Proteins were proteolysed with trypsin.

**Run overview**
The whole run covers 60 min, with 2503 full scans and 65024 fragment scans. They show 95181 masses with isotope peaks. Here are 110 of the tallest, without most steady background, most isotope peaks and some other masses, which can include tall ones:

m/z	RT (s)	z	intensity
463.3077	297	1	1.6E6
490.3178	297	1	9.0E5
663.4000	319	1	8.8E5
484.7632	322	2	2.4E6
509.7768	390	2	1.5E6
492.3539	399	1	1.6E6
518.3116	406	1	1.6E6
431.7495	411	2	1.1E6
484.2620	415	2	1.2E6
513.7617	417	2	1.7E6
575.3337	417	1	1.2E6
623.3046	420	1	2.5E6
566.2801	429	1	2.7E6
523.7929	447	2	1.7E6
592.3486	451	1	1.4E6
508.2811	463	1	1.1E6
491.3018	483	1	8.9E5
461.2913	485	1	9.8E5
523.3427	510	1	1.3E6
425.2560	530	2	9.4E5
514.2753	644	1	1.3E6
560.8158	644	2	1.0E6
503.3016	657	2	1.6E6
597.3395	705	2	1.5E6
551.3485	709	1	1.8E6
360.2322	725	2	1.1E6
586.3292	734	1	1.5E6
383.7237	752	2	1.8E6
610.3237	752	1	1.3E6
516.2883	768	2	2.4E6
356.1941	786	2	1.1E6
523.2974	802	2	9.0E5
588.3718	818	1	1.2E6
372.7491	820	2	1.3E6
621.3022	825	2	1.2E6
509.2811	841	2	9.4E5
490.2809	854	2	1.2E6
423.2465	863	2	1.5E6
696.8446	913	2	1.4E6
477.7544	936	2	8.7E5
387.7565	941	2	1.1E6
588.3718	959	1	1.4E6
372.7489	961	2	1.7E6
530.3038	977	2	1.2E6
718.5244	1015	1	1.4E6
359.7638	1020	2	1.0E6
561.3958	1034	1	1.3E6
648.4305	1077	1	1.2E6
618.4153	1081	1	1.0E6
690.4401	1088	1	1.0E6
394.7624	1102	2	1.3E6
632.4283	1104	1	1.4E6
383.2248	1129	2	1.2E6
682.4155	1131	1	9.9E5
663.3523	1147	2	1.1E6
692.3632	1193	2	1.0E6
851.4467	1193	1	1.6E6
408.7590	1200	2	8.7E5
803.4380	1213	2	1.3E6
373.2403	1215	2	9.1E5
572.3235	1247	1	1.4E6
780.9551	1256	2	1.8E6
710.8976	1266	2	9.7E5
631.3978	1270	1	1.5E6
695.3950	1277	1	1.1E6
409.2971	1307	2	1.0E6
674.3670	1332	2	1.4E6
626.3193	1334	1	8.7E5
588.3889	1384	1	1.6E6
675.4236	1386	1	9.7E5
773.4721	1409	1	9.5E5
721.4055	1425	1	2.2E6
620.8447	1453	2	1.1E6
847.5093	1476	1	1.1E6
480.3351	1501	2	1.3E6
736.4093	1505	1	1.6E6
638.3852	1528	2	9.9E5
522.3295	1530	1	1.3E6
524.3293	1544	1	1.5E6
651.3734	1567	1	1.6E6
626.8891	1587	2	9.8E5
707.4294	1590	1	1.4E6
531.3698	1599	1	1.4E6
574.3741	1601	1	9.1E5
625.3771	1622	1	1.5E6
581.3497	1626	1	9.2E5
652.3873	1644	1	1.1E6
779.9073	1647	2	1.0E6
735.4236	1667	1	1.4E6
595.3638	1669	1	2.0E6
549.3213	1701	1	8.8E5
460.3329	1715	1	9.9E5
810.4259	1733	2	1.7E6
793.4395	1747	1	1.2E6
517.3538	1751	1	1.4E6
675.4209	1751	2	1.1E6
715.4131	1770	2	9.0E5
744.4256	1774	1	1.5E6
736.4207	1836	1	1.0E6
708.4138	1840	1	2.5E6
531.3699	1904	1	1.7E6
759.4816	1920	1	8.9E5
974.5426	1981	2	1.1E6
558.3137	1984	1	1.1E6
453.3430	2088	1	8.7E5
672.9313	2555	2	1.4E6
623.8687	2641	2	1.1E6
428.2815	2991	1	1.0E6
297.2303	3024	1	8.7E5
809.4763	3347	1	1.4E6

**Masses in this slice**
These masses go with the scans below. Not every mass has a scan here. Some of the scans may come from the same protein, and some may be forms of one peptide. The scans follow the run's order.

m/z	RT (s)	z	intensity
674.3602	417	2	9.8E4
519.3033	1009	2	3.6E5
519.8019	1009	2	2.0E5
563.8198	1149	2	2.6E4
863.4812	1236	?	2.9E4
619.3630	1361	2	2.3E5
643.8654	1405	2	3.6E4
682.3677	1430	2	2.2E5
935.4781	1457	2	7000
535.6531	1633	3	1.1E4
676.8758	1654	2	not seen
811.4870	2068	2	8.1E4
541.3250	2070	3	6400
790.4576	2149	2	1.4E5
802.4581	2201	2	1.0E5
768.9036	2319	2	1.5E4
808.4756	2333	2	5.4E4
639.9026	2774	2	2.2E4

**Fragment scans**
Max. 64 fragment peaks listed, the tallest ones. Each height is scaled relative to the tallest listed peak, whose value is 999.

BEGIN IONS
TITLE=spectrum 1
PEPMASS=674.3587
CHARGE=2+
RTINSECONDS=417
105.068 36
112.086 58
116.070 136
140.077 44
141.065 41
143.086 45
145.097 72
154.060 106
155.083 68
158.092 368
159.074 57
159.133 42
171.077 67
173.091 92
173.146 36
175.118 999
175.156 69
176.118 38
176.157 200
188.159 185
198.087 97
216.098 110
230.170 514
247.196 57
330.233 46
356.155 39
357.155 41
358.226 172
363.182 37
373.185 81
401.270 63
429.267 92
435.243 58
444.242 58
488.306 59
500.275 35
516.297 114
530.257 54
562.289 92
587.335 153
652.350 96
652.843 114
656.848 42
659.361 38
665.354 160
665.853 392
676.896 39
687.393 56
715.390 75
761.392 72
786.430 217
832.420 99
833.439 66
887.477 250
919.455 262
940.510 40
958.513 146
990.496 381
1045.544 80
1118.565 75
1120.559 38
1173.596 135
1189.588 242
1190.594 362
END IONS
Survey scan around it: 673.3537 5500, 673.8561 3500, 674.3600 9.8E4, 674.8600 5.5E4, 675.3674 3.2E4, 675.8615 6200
Proposed peptide: (tmt)-QASAQATASQR
How sure: almost certain
Alternative assignments: none
From: Uncharacterized protein (HaLaN_17892, A0A699ZDN7, Haematococcus lacustris)
Marked peaks: 112.086 imm(R-NH3) | 145.097 AT-CO internal | 155.083 AT-H2O internal | 158.092 y1-NH3 | 173.091 AT internal | 175.118 y1 | 198.087 SQ-H2O internal | 216.098 SQ internal | 230.170 tag ion | 330.233 a1 | 358.226 b1 | 373.185 y3-NH3 | 401.270 a2 | 429.267 b2 | 488.306 a3 | 516.297 b3 | 562.289 y5 | 587.335 b4 | 665.354 precursor-H2O^2 | 665.853 precursor-NH3^2 | 687.393 a5 | 715.390 b5 | 761.392 y7 | 786.430 b6 | 832.420 y8 | 887.477 b7 | 919.455 y9 | 940.510 b8-H2O | 958.513 b8 | 990.496 y10 | 1045.544 b9 | 1173.596 b10

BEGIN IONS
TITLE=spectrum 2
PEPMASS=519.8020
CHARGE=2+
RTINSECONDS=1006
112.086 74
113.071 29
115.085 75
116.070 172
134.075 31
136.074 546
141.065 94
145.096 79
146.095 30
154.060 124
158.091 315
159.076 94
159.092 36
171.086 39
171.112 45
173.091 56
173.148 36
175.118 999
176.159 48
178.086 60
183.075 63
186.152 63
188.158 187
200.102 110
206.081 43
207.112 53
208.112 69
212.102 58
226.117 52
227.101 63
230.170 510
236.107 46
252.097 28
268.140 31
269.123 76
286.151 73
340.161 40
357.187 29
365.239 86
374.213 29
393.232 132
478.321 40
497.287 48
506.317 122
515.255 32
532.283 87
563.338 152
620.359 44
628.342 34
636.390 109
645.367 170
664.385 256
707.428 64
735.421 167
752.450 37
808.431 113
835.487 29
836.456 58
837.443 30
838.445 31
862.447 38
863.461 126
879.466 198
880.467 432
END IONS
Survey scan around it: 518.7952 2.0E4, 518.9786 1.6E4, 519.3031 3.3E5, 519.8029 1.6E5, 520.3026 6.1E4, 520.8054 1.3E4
Proposed peptide: (tmt)-YLGTAQR as its M+1 isotope
How sure: almost certain
Alternative assignments: none
From: Nucleoside phosphorylase domain-containing protein (HaLaN_06738, A0A699YWQ2, Haematococcus lacustris)
Marked peaks: 112.086 imm(R-NH3) | 136.074 imm(Y) | 141.065 GT-H2O internal | 145.096 TA-CO internal | 158.091 y1-NH3 | 159.076 GT internal | 171.112 LG internal | 173.091 TA internal | 175.118 y1 | 200.102 AQ internal | 230.170 tag ion | 286.151 y2-NH3 | 357.187 y3-NH3 | 365.239 a1 | 374.213 y3 | 393.232 b1 | 478.321 a2 | 506.317 b2 | 515.255 y5-NH3 | 532.283 y5 | 563.338 b3 | 628.342 y6-NH3 | 636.390 a4 | 645.367 y6 | 664.385 b4 | 707.428 a5 | 735.421 b5

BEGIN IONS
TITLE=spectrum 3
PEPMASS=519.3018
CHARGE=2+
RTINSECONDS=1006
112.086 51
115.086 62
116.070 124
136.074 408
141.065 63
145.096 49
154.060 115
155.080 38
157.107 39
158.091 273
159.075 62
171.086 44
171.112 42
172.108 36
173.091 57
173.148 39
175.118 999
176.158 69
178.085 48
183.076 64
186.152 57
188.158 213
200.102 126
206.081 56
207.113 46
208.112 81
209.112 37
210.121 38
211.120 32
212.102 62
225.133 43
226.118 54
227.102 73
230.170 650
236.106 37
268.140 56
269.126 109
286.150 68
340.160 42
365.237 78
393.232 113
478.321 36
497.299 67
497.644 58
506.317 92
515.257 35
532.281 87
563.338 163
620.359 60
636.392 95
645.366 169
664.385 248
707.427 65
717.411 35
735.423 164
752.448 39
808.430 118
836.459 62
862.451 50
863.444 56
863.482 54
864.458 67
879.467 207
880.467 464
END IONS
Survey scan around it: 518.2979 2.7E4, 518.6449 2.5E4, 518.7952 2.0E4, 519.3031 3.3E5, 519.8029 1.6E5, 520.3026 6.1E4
Proposed peptide: (tmt)-YLGTAQR
How sure: almost certain
Alternative assignments: none
From: Nucleoside phosphorylase domain-containing protein (HaLaN_06738, A0A699YWQ2, Haematococcus lacustris)
Marked peaks: 112.086 imm(R-NH3) | 136.074 imm(Y) | 141.065 GT-H2O internal | 145.096 TA-CO internal | 155.080 TA-H2O internal | 157.107 y1-H2O | 158.091 y1-NH3 | 159.075 GT internal | 171.112 LG internal | 172.108 AQ-CO internal | 173.091 TA internal | 175.118 y1 | 200.102 AQ internal | 230.170 tag ion | 286.150 y2-NH3 | 365.237 a1 | 393.232 b1 | 478.321 a2 | 506.317 b2 | 515.257 y5-NH3 | 532.281 y5 | 563.338 b3 | 636.392 a4 | 645.366 y6 | 664.385 b4 | 707.427 a5 | 717.411 b5-H2O | 735.423 b5 | 863.482 b6

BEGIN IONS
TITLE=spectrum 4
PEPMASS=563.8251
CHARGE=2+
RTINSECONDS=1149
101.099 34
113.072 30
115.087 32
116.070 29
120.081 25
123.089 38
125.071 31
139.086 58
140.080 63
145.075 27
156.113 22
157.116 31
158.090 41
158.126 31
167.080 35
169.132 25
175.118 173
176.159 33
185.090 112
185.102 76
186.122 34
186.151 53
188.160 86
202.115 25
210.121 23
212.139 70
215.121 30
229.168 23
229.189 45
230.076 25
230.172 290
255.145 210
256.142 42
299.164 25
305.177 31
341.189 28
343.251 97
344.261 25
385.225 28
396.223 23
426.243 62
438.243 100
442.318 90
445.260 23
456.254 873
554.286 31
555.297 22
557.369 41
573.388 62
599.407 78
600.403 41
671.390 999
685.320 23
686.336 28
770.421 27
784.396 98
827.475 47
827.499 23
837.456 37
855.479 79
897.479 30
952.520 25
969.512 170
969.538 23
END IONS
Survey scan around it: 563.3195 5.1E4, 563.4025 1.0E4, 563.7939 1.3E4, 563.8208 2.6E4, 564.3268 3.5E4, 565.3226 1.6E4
Proposed peptide: (tmt)-LVNDPSPR
How sure: highly likely
Alternative assignments: none
From: Uncharacterized protein (HaLaN_16299, A0A699ZTP8, Haematococcus lacustris)
Marked peaks: 158.090 y1-NH3 | 167.080 PS-H2O internal | 175.118 y1 | 185.090 PS internal | 230.076 ND internal | 255.145 y2-NH3 | 341.189 y3-H2O | 343.251 b1 | 438.243 y4-H2O | 442.318 b2 | 456.254 y4 | 671.390 b4 | 685.320 y6 | 784.396 y7 | 827.475 a6 | 837.456 b6-H2O | 855.479 b6 | 952.520 b7

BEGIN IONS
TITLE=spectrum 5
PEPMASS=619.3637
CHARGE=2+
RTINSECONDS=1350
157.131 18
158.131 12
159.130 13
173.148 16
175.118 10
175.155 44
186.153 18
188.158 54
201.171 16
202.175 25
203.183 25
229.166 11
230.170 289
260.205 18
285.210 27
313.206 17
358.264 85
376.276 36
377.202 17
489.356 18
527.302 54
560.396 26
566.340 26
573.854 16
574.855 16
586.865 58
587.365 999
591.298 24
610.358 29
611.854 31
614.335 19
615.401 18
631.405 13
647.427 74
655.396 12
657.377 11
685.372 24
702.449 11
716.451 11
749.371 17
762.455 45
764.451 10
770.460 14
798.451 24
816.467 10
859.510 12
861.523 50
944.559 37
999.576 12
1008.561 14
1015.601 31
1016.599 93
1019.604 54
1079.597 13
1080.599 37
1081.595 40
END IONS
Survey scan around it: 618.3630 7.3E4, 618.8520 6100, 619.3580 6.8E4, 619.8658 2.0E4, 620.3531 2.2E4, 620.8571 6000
Proposed peptide: (tmt)-M(ox)VDSALK(tmt)
How sure: highly likely
Alternative assignments: none
From: Large ribosomal subunit protein uL5c (rpl5, A0A0S2IDM4, Haematococcus lacustris)
Marked peaks: 230.170 tag ion | 358.264 y1-H2O | 376.276 y1 | 377.202 b1 | 489.356 y2 | 527.302 b3-CH4SO | 560.396 y3 | 587.365 precursor-CH4SO^2 | 591.298 b3 | 610.358 precursor-H2O^2 | 614.335 b4-CH4SO | 647.427 y4 | 685.372 b5-CH4SO | 749.371 b5 | 762.455 y5 | 798.451 b6-CH4SO | 861.523 y6

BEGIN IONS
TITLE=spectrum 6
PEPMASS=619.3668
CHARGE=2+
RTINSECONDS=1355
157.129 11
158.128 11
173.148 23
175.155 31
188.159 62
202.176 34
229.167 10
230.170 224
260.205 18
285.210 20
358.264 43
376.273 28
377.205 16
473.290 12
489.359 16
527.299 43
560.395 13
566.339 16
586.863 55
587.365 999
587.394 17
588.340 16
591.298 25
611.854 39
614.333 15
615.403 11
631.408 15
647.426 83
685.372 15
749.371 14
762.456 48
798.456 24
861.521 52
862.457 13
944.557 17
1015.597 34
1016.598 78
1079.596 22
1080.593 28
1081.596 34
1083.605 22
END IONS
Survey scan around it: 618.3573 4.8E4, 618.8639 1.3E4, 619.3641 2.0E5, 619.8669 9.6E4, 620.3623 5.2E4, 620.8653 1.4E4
The same precursor as scan 5 and at about the same time. The peaks in common include scan 5's b3, b5, y1, y2, y3, y4, y5 and y6.
Proposed peptide: (tmt)-M(ox)VDSALK(tmt)
How sure: highly likely
Alternative assignments: none
From: Large ribosomal subunit protein uL5c (rpl5, A0A0S2IDM4, Haematococcus lacustris)
Marked peaks: 230.170 tag ion | 358.264 y1-H2O | 376.273 y1 | 377.205 b1 | 489.359 y2 | 527.299 b3-CH4SO | 560.395 y3 | 587.365 precursor-CH4SO^2 | 591.298 b3 | 614.333 b4-CH4SO | 647.426 y4 | 685.372 b5-CH4SO | 749.371 b5 | 762.456 y5 | 798.456 b6-CH4SO | 861.521 y6 | 862.457 b6

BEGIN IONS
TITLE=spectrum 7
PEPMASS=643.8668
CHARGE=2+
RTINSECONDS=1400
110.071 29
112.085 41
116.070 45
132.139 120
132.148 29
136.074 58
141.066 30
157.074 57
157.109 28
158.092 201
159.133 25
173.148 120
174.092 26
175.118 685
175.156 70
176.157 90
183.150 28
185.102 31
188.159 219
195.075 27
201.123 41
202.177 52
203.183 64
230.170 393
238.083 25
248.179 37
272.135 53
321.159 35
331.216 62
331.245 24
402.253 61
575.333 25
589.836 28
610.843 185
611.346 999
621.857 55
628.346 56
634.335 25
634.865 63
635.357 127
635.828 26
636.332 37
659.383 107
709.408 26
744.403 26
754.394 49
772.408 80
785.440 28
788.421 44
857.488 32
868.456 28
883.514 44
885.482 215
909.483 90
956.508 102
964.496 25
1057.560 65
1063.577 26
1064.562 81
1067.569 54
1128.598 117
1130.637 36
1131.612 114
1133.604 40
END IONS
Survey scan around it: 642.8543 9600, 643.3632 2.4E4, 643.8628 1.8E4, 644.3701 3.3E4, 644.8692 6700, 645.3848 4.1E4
Proposed peptide: (tmt)-TAPEGSLLNR
How sure: almost certain
Alternative assignments: none
From: CRAL-TRIO domain-containing protein (HaLaN_16455, A0A699ZDZ4, Haematococcus lacustris)
Marked peaks: 112.085 imm(R-NH3) | 157.109 y1-H2O | 158.092 y1-NH3 | 175.118 y1 | 230.170 tag ion | 272.135 y2-NH3 | 331.216 b1 | 402.253 b2 | 628.346 b4 | 659.383 y6 | 754.394 b6-H2O | 788.421 y7 | 857.488 a7 | 885.482 b7 | 956.508 y9

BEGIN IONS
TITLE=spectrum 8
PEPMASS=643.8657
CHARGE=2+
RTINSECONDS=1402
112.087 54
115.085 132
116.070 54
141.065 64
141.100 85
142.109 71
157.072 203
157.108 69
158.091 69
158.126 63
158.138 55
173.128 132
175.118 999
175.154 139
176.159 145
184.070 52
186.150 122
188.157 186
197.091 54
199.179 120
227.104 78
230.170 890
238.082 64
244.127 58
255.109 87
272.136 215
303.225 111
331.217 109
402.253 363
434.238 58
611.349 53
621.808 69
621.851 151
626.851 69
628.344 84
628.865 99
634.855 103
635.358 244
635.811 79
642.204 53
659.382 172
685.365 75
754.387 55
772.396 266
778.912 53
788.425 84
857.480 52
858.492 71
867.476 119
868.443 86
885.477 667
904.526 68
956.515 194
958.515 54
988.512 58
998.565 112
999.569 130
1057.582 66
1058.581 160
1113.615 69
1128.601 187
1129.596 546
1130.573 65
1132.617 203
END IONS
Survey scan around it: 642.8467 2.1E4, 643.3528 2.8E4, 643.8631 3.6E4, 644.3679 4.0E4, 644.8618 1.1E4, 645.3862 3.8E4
Same precursor as scan 7 and at about the same time. The peaks in common include that scan's b1, b2, b4, b7, y1, y6, y7 and y9.
Proposed peptide: (tmt)-TAPEGSLLNR
How sure: almost certain
Alternative assignments: none
From: CRAL-TRIO domain-containing protein (HaLaN_16455, A0A699ZDZ4, Haematococcus lacustris)
Marked peaks: 112.087 imm(R-NH3) | 157.108 y1-H2O | 158.091 y1-NH3 | 175.118 y1 | 230.170 tag ion | 272.136 y2-NH3 | 303.225 a1 | 331.217 b1 | 402.253 b2 | 434.238 y8-H2O^2 | 628.344 b4 | 634.855 precursor-H2O^2 | 635.358 precursor-NH3^2 | 659.382 y6 | 685.365 b5 | 754.387 b6-H2O | 772.396 b6 | 788.425 y7 | 867.476 b7-H2O | 868.443 y8-NH3 | 885.477 b7 | 956.515 y9 | 998.565 b8 | 999.569 b8 M+1

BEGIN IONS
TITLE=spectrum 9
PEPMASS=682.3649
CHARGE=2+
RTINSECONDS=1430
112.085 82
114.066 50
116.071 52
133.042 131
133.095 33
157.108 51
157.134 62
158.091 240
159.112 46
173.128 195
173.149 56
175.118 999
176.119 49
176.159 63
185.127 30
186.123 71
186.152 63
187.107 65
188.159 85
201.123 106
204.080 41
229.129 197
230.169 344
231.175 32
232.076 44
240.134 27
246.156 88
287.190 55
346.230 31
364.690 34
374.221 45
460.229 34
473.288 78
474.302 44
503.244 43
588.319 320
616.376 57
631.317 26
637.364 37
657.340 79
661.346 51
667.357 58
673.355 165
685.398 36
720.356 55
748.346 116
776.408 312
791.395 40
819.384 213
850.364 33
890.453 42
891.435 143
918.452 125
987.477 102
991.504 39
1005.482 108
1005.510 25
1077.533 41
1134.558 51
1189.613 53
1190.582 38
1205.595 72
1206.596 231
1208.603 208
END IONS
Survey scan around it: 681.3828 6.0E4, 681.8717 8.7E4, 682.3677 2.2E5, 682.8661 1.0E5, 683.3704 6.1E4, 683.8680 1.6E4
Proposed peptide: (tmt)-GSVDC(cam)AVSIAR
How sure: almost certain
Alternative assignments: none
From: CCP430 protein (HaLaN_22784, A0A699ZPY4, Haematococcus lacustris)
Marked peaks: 112.085 imm(R-NH3) | 133.042 imm(C(cam)) | 157.108 y1-H2O | 157.134 IA-CO internal | 158.091 y1-NH3 | 159.112 SV-CO internal | 173.128 SI-CO internal | 175.118 y1 | 176.119 y1 M+1 | 185.127 IA internal | 187.107 SV internal | 201.123 SI internal | 204.080 C(cam)A-CO internal | 229.129 y2-NH3 | 230.169 tag ion | 231.175 tag ion M+1 | 232.076 C(cam)A internal | 246.156 y2 | 287.190 b1 | 346.230 a2 | 374.221 b2 | 473.288 b3 | 588.319 b4 | 616.376 y6 | 673.355 precursor-H2O^2 | 720.356 a5 | 748.346 b5 | 776.408 y7 | 791.395 a6 | 819.384 b6 | 890.453 a7 | 891.435 y8 | 918.452 b7 | 987.477 b8-H2O | 1005.482 b8 | 1077.533 y10 | 1189.613 b10

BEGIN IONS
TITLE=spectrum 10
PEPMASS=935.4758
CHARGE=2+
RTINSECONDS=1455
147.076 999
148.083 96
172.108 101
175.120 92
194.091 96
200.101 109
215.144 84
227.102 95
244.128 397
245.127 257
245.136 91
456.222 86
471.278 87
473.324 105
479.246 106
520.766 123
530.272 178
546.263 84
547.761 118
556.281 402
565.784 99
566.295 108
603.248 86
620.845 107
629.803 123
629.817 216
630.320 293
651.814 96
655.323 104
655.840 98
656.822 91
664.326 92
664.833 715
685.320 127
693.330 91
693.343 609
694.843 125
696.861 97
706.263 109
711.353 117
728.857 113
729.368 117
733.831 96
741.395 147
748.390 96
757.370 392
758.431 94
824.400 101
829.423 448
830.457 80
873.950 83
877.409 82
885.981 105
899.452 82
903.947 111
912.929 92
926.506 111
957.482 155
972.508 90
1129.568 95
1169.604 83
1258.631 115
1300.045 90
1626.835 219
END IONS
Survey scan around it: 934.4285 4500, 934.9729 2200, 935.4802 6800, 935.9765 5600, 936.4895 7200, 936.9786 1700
Proposed peptide: (tmt)-EQAAAEQTAQAGAGLPQ
How sure: more likely than not
Alternative assignments: none
From: CCP430 protein (HaLaN_22784, A0A699ZPY4, Haematococcus lacustris), if the peptide is right
Marked peaks: 147.076 y1 | 200.101 AGA internal | 227.102 y2-NH3 | 244.128 y2 | 741.395 y8 | 829.423 b6 | 957.482 b7 | 1129.568 b9 | 1626.835 b15

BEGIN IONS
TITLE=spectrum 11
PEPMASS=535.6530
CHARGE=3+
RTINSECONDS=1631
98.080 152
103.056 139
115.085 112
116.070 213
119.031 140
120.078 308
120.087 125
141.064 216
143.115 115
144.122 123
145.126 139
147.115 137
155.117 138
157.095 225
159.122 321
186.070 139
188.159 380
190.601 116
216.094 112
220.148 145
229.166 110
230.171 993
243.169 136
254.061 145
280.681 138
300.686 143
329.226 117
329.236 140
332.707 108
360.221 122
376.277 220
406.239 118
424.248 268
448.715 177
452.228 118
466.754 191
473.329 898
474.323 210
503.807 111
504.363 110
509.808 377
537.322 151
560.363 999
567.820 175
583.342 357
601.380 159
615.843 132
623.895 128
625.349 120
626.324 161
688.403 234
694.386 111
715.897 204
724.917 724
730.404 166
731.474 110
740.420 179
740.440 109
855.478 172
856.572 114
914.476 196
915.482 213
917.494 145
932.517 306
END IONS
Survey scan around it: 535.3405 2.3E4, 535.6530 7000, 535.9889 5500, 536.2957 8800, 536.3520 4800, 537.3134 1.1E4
Proposed peptide: (tmt)-VRDFQGISPK(tmt)
How sure: almost certain
Alternative assignments: none
From: Large ribosomal subunit protein uL5c (rpl5, A0A0S2IDM4, Haematococcus lacustris)
Marked peaks: 120.078 imm(F) | 230.171 tag ion | 243.169 b2^2 | 280.681 y3^2 | 300.686 b3^2 | 329.236 b1 | 376.277 y1 | 466.754 b6^2 | 473.329 y2 | 560.363 y3 | 583.342 b3-NH3 | 730.404 b4-NH3 | 915.482 b6-NH3 | 932.517 b6

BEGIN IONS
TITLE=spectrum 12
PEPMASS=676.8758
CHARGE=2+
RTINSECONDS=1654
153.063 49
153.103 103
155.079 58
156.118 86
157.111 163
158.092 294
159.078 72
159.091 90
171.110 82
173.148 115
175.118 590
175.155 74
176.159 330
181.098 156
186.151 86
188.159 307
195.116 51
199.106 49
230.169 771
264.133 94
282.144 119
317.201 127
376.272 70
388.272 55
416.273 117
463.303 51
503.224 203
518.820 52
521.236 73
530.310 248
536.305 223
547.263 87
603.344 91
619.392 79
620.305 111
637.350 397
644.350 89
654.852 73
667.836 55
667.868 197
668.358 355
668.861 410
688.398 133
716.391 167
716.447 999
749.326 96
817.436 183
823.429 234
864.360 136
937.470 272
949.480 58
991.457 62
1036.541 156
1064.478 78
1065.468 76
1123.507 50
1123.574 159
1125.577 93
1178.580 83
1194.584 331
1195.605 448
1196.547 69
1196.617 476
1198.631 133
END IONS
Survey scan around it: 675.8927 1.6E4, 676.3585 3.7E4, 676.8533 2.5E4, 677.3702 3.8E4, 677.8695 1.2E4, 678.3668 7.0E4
Proposed peptide: (tmt)-SVNWTC(cam)K(tmt)
How sure: almost certain
Alternative assignments: none
From: Nucleoside phosphorylase domain-containing protein (HaLaN_06738, A0A699YWQ2, Haematococcus lacustris)
Marked peaks: 159.091 imm(W) | 230.169 tag ion | 317.201 b1 | 376.272 y1 | 388.272 a2 | 416.273 b2 | 530.310 b3 | 536.305 y2 | 637.350 y3 | 667.868 precursor-H2O^2 | 668.358 precursor-NH3^2 | 668.861 precursor-NH3^2 M+1 | 688.398 a4 | 716.391 b4 | 817.436 b5 | 823.429 y4 | 937.470 y5 | 1036.541 y6

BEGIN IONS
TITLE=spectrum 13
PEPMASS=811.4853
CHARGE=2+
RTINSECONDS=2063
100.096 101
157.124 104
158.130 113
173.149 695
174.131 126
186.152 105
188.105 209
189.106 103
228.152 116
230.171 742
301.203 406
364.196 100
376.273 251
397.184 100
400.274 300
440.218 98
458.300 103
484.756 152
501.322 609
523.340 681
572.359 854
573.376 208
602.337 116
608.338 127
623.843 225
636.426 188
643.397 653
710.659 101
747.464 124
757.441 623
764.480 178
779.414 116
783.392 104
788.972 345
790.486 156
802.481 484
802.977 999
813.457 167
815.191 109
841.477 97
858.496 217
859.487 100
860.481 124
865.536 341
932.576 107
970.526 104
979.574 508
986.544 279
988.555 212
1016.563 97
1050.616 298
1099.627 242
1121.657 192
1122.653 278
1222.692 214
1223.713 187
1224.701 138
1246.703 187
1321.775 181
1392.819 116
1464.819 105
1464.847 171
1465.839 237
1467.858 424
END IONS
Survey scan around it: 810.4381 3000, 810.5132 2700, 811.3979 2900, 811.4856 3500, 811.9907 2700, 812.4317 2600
Proposed peptide: (tmt)-AVTAANTQIFK(tmt)
How sure: almost certain
Alternative assignments: none
From: Peptidylprolyl isomerase (HaLaN_25990, A0A699ZY82, Haematococcus lacustris)
Marked peaks: 230.171 tag ion | 301.203 b1 | 376.273 y1 | 400.274 b2 | 501.322 b3 | 523.340 y2 | 572.359 b4 | 636.426 y3 | 643.397 b5 | 747.464 y4-NH3 | 757.441 b6 | 764.480 y4 | 802.481 precursor-H2O^2 | 802.977 precursor-NH3^2 | 841.477 b7-NH3 | 858.496 b7 | 865.536 y5 | 979.574 y6 | 986.544 b8 | 1050.616 y7 | 1099.627 b9 | 1121.657 y8 | 1222.692 y9 | 1246.703 b10 | 1321.775 y10

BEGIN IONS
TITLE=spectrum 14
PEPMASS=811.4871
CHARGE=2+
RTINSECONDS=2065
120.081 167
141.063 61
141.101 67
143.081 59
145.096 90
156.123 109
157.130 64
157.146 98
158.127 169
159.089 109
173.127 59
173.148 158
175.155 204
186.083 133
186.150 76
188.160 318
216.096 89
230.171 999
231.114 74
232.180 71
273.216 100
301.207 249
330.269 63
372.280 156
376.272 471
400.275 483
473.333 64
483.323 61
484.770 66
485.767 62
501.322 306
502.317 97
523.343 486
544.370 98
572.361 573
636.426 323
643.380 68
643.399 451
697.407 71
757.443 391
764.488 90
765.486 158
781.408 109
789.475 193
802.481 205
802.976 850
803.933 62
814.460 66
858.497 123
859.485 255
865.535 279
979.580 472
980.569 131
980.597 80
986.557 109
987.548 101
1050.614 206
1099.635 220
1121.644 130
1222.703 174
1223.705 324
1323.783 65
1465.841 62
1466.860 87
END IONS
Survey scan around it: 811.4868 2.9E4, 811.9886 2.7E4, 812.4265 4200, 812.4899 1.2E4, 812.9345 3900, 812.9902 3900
The same precursor as scan 13 and at about the same time. The peaks in common include scan 13's y2, y3, y4, y5, y6, y7, y8 and y9.
Proposed peptide: (tmt)-AVTAANTQIFK(tmt)
How sure: almost certain
Alternative assignments: none
From: Peptidylprolyl isomerase (HaLaN_25990, A0A699ZY82, Haematococcus lacustris)
Marked peaks: 120.081 imm(F) | 143.081 AA internal | 216.096 NT internal | 230.171 tag ion | 273.216 a1 | 301.207 b1 | 372.280 a2 | 376.272 y1 | 400.275 b2 | 473.333 a3 | 501.322 b3 | 523.343 y2 | 544.370 a4 | 572.361 b4 | 636.426 y3 | 643.399 b5 | 757.443 b6 | 764.488 y4 | 802.481 precursor-H2O^2 | 802.976 precursor-NH3^2 | 858.497 b7 | 865.535 y5 | 979.580 y6 | 986.557 b8 | 1050.614 y7 | 1099.635 b9 | 1121.644 y8 | 1222.703 y9

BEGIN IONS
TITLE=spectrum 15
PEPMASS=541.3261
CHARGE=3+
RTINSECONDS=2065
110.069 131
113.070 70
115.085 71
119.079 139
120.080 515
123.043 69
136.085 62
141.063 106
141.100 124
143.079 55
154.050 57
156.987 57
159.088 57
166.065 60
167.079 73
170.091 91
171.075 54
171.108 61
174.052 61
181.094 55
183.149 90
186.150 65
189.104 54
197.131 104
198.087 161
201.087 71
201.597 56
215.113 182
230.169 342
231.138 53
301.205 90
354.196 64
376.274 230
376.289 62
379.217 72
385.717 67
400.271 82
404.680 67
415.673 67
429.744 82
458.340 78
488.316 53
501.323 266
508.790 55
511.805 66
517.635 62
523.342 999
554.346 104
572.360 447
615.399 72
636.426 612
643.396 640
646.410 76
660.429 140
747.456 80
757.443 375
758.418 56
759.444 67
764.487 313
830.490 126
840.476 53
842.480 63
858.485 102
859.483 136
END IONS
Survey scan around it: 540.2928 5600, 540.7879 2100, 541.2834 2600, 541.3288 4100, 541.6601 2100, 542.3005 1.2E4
Same neutral mass as scan 13, at another charge and at about the same time. Recurring here: that scan's b4, b5, b6, b7, y1, y2, y3 and y4.
Proposed peptide: (tmt)-AVTAANTQIFK(tmt)
How sure: almost certain
Alternative assignments: none
From: Peptidylprolyl isomerase (HaLaN_25990, A0A699ZY82, Haematococcus lacustris)
Marked peaks: 120.080 imm(F) | 230.169 tag ion | 301.205 b1 | 376.274 y1 | 400.271 b2 | 501.323 b3 | 523.342 y2 | 554.346 b4-H2O | 572.360 b4 | 615.399 a5 | 636.426 y3 | 643.396 b5 | 747.456 y4-NH3 | 757.443 b6 | 764.487 y4 | 830.490 a7 | 840.476 b7-H2O | 858.485 b7

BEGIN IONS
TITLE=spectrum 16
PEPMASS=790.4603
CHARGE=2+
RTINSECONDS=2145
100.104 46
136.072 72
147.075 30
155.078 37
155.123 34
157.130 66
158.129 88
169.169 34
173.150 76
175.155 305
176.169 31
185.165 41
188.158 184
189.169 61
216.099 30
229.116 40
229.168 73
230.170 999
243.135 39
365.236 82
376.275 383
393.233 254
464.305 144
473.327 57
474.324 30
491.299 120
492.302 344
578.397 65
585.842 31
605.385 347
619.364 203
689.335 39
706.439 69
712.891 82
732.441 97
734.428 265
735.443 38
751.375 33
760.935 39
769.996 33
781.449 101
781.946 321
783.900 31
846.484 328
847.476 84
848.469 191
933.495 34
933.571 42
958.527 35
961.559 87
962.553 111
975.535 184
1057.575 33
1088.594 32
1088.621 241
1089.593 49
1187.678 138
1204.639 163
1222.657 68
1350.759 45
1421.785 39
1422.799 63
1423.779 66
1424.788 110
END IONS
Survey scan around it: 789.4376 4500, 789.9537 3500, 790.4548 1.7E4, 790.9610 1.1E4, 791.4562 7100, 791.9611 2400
Proposed peptide: (tmt)-YVIENLQDK(tmt)
How sure: almost certain
Alternative assignments: none
From: Nucleoside phosphorylase domain-containing protein (HaLaN_06738, A0A699YWQ2, Haematococcus lacustris)
Marked peaks: 230.170 tag ion | 243.135 IE internal | 365.236 a1 | 376.275 y1 | 393.233 b1 | 464.305 a2 | 491.299 y2 | 492.302 b2 | 585.842 y8-NH3^2 | 605.385 b3 | 619.364 y3 | 732.441 y4 | 734.428 b4 | 781.449 precursor-H2O^2 | 781.946 precursor-NH3^2 | 846.484 y5 | 848.469 b5 | 961.559 b6 | 975.535 y6 | 1088.621 y7 | 1089.593 b7 | 1187.678 y8 | 1204.639 b8

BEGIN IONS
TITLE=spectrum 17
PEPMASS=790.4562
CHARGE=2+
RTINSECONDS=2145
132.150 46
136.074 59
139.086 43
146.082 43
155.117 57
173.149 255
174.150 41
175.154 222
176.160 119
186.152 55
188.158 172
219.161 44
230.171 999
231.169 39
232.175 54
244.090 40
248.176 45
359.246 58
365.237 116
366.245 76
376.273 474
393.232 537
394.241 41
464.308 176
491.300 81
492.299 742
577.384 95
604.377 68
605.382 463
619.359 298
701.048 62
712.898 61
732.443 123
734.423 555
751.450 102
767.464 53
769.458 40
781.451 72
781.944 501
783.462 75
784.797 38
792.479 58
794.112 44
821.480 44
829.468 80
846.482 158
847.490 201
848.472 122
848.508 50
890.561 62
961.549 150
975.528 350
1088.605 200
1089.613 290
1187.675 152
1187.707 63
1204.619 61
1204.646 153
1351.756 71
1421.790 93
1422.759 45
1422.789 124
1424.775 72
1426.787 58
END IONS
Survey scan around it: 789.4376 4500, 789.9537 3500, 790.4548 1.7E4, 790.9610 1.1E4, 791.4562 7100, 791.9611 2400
Same precursor as scan 16 and at about the same time. Shared peaks include that scan's y1, y2, y3, y4, y5, y6, y7 and y8.
Proposed peptide: (tmt)-YVIENLQDK(tmt)
How sure: almost certain
Alternative assignments: none
From: Nucleoside phosphorylase domain-containing protein (HaLaN_06738, A0A699YWQ2, Haematococcus lacustris)
Marked peaks: 136.074 imm(Y) | 230.171 tag ion | 244.090 EN internal | 359.246 y1-NH3 | 365.237 a1 | 376.273 y1 | 393.232 b1 | 464.308 a2 | 491.300 y2 | 492.299 b2 | 577.384 a3 | 605.382 b3 | 619.359 y3 | 732.443 y4 | 734.423 b4 | 781.451 precursor-H2O^2 | 781.944 precursor-NH3^2 | 829.468 y5-NH3 | 846.482 y5 | 848.472 b5 | 961.549 b6 | 975.528 y6 | 1088.605 y7 | 1089.613 b7 | 1187.675 y8 | 1204.646 b8

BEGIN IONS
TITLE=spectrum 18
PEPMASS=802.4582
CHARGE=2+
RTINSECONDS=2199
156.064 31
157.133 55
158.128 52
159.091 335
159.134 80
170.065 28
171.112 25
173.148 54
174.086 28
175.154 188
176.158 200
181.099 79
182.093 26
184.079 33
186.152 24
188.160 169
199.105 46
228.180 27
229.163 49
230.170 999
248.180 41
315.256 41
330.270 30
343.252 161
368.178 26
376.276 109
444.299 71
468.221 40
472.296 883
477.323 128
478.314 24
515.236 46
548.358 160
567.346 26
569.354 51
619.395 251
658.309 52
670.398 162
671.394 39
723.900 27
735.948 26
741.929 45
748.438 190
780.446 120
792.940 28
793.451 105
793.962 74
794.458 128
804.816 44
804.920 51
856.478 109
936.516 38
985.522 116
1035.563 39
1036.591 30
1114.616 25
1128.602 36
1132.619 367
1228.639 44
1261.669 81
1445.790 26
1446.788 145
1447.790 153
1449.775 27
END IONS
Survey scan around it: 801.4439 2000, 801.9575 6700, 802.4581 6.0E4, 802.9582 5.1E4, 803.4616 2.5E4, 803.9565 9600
Proposed peptide: (tmt)-LEPTWEAATK(tmt)
How sure: almost certain
Alternative assignments: none
From: Thioredoxin domain-containing protein (HaLaN_14481, A0A699Z8M2, Haematococcus lacustris)
Marked peaks: 159.091 imm(W) | 230.170 tag ion | 315.256 a1 | 343.252 b1 | 376.276 y1 | 444.299 a2 | 472.296 b2 | 477.323 y2 | 548.358 y3 | 569.354 b3 | 619.395 y4 | 670.398 b4 | 748.438 y5 | 793.451 precursor-H2O^2 | 856.478 b5 | 985.522 b6 | 1035.563 y7 | 1114.616 y8-H2O | 1132.619 y8 | 1228.639 b9 | 1261.669 y9

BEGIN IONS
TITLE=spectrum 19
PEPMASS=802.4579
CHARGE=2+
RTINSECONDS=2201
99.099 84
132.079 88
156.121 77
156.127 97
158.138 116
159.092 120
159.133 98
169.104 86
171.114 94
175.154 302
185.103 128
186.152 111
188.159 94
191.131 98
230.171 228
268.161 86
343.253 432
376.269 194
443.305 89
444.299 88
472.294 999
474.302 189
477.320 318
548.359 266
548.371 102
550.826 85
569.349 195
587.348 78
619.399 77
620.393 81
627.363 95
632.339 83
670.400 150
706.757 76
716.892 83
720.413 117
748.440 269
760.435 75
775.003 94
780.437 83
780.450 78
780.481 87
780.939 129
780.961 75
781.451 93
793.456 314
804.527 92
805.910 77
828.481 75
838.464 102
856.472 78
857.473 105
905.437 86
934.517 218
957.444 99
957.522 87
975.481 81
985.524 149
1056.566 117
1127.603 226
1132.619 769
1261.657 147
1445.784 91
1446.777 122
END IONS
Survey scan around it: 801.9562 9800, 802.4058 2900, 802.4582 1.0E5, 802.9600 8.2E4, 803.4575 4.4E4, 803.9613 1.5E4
Same precursor as scan 18 and at about the same time. Shared peaks include that scan's b6, y1, y2, y3, y4, y5, y8 and y9.
Proposed peptide: (tmt)-LEPTWEAATK(tmt)
How sure: almost certain
Alternative assignments: none
From: Thioredoxin domain-containing protein (HaLaN_14481, A0A699Z8M2, Haematococcus lacustris)
Marked peaks: 159.092 imm(W) | 230.171 tag ion | 343.253 b1 | 376.269 y1 | 444.299 a2 | 472.294 b2 | 477.320 y2 | 548.359 y3 | 569.349 b3 | 619.399 y4 | 670.400 b4 | 748.440 y5 | 793.456 precursor-H2O^2 | 828.481 a5 | 838.464 b5-H2O | 856.472 b5 | 934.517 y6 | 957.522 a6 | 985.524 b6 | 1056.566 b7 | 1127.603 b8 | 1132.619 y8 | 1261.657 y9

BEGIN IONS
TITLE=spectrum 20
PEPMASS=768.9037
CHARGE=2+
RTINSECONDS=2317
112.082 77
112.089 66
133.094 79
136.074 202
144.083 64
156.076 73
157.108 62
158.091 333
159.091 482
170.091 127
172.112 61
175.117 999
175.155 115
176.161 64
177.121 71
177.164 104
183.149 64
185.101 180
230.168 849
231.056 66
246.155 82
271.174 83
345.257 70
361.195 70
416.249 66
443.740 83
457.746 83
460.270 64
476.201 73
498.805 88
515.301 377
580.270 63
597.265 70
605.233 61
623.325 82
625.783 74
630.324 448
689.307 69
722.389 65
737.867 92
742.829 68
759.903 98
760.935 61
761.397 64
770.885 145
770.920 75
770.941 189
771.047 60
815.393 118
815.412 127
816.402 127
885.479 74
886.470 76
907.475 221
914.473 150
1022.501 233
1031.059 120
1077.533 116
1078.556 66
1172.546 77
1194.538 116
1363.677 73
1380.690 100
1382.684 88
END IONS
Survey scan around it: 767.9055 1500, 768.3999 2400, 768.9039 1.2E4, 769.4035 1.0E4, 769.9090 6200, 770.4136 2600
Proposed peptide: (tmt)-LGDDQGVYVWR
How sure: almost certain
Alternative assignments: none
From: protein-serine/threonine phosphatase (HaLaN_25319, A0A699ZX97, Haematococcus lacustris)
Marked peaks: 136.074 imm(Y) | 157.108 y1-H2O | 158.091 y1-NH3 | 159.091 imm(W) | 175.117 y1 | 230.168 tag ion | 361.195 y2 | 460.270 y3 | 515.301 b3 | 623.325 y4 | 630.324 b4 | 722.389 y5 | 759.903 precursor-H2O^2 | 815.412 b6 | 907.475 y7 | 914.473 b7 | 1022.501 y8 | 1077.533 b8 | 1194.538 y10

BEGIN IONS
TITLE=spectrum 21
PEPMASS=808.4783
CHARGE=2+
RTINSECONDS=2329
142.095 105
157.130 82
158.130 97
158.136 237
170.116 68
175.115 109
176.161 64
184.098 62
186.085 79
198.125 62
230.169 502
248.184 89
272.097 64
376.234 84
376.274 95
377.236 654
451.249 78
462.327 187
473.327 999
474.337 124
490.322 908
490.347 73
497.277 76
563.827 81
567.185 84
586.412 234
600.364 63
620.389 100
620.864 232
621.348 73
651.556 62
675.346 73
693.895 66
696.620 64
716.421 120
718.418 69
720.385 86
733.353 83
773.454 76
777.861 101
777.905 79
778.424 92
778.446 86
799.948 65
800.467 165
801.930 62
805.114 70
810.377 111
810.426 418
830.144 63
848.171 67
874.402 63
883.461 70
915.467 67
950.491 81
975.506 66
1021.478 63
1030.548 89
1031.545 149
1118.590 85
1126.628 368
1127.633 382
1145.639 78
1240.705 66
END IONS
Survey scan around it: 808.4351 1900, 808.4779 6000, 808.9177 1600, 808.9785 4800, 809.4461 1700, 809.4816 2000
Proposed peptide: (tmt)-FIPEGQEIPK(tmt)
How sure: almost certain
Alternative assignments: none
From: peptide-methionine (R)-S-oxide reductase (HaLaN_26400, A0A6A0A668, Haematococcus lacustris)
Marked peaks: 186.085 GQ internal | 230.169 tag ion | 376.274 y1 | 377.236 b1 | 462.327 a2 | 473.327 y2 | 490.322 b2 | 563.827 y8^2 | 586.412 y3 | 716.421 b4 | 773.454 b5 | 799.948 precursor-NH3^2 | 1030.548 b7 | 1126.628 y8 | 1127.633 y8 M+1

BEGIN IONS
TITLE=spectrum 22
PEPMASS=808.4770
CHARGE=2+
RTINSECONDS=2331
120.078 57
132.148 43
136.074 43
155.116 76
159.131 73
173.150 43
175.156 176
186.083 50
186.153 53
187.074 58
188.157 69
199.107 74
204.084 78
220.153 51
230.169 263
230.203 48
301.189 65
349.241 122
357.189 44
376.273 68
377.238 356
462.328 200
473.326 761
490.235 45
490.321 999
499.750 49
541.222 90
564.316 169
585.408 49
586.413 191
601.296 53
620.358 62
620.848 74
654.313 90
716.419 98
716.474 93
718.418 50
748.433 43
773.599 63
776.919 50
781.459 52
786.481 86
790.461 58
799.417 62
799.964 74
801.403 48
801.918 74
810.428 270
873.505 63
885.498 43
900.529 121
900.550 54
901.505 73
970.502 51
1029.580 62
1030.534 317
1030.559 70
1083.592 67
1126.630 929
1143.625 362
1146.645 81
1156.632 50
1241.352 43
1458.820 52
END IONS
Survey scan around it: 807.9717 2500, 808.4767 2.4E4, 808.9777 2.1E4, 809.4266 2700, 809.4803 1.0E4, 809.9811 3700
Same precursor as scan 21 and at about the same time. The peaks in common include that scan's b1, b2, b4, b7, y1, y2, y3 and y8.
Proposed peptide: (tmt)-FIPEGQEIPK(tmt)
How sure: almost certain
Alternative assignments: none
From: peptide-methionine (R)-S-oxide reductase (HaLaN_26400, A0A6A0A668, Haematococcus lacustris)
Marked peaks: 120.078 imm(F) | 230.169 tag ion | 349.241 a1 | 376.273 y1 | 377.238 b1 | 462.328 a2 | 473.326 y2 | 490.321 b2 | 541.222 PEGQE internal | 586.413 y3 | 620.358 y9^2 | 716.419 b4 | 799.964 precursor-NH3^2 | 873.505 a6 | 900.529 y6 | 901.505 b6 | 1029.580 y7 | 1030.534 b7 | 1126.630 y8 | 1143.625 b8

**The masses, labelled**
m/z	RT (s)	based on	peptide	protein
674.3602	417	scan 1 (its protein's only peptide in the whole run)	(tmt)-QASAQATASQR	Uncharacterized protein (A0A699ZDN7) (rests on one peptide)
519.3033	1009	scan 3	(tmt)-YLGTAQR	Nucleoside phosphorylase domain-containing protein (A0A699YWQ2)
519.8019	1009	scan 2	(tmt)-YLGTAQR as its M+1 isotope	Nucleoside phosphorylase domain-containing protein (A0A699YWQ2)
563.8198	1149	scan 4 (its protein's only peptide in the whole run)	(tmt)-LVNDPSPR	Uncharacterized protein (A0A699ZTP8) (rests on one peptide)
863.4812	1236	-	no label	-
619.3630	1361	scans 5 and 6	(tmt)-M(ox)VDSALK(tmt)	rpl5
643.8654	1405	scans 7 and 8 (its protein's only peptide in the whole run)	(tmt)-TAPEGSLLNR	CRAL-TRIO domain-containing protein (A0A699ZDZ4) (rests on one peptide)
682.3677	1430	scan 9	(tmt)-GSVDC(cam)AVSIAR	CCP430 protein (A0A699ZPY4)
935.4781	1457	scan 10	(tmt)-EQAAAEQTAQAGAGLPQ (uncertain)	CCP430 protein (A0A699ZPY4), if the peptide is right
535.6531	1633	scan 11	(tmt)-VRDFQGISPK(tmt)	rpl5
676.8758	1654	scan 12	(tmt)-SVNWTC(cam)K(tmt)	Nucleoside phosphorylase domain-containing protein (A0A699YWQ2)
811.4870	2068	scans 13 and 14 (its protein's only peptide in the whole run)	(tmt)-AVTAANTQIFK(tmt)	Peptidylprolyl isomerase (A0A699ZY82) (rests on one peptide)
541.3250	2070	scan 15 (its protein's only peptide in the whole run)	(tmt)-AVTAANTQIFK(tmt)	Peptidylprolyl isomerase (A0A699ZY82) (rests on one peptide)
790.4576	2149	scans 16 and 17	(tmt)-YVIENLQDK(tmt)	Nucleoside phosphorylase domain-containing protein (A0A699YWQ2)
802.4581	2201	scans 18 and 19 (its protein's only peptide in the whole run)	(tmt)-LEPTWEAATK(tmt)	Thioredoxin domain-containing protein (A0A699Z8M2) (rests on one peptide)
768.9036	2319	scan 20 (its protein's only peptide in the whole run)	(tmt)-LGDDQGVYVWR	protein-serine/threonine phosphatase (A0A699ZX97) (rests on one peptide)
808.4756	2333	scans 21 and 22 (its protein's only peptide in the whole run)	(tmt)-FIPEGQEIPK(tmt)	peptide-methionine (R)-S-oxide reductase (A0A6A0A668) (rests on one peptide)
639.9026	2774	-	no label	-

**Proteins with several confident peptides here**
- Scans 2, 3, 12, 16 and 17: 3 peptides of Nucleoside phosphorylase domain-containing protein (HaLaN_06738, A0A699YWQ2, Haematococcus lacustris). These scans cover residues 61-67, 90-98 and 193-199 of its 451 residues.
- Scans 5, 6 and 11: 2 peptides of Large ribosomal subunit protein uL5c (rpl5, A0A0S2IDM4, Haematococcus lacustris). These scans cover residues 50-56 and 112-121 of its 179 residues.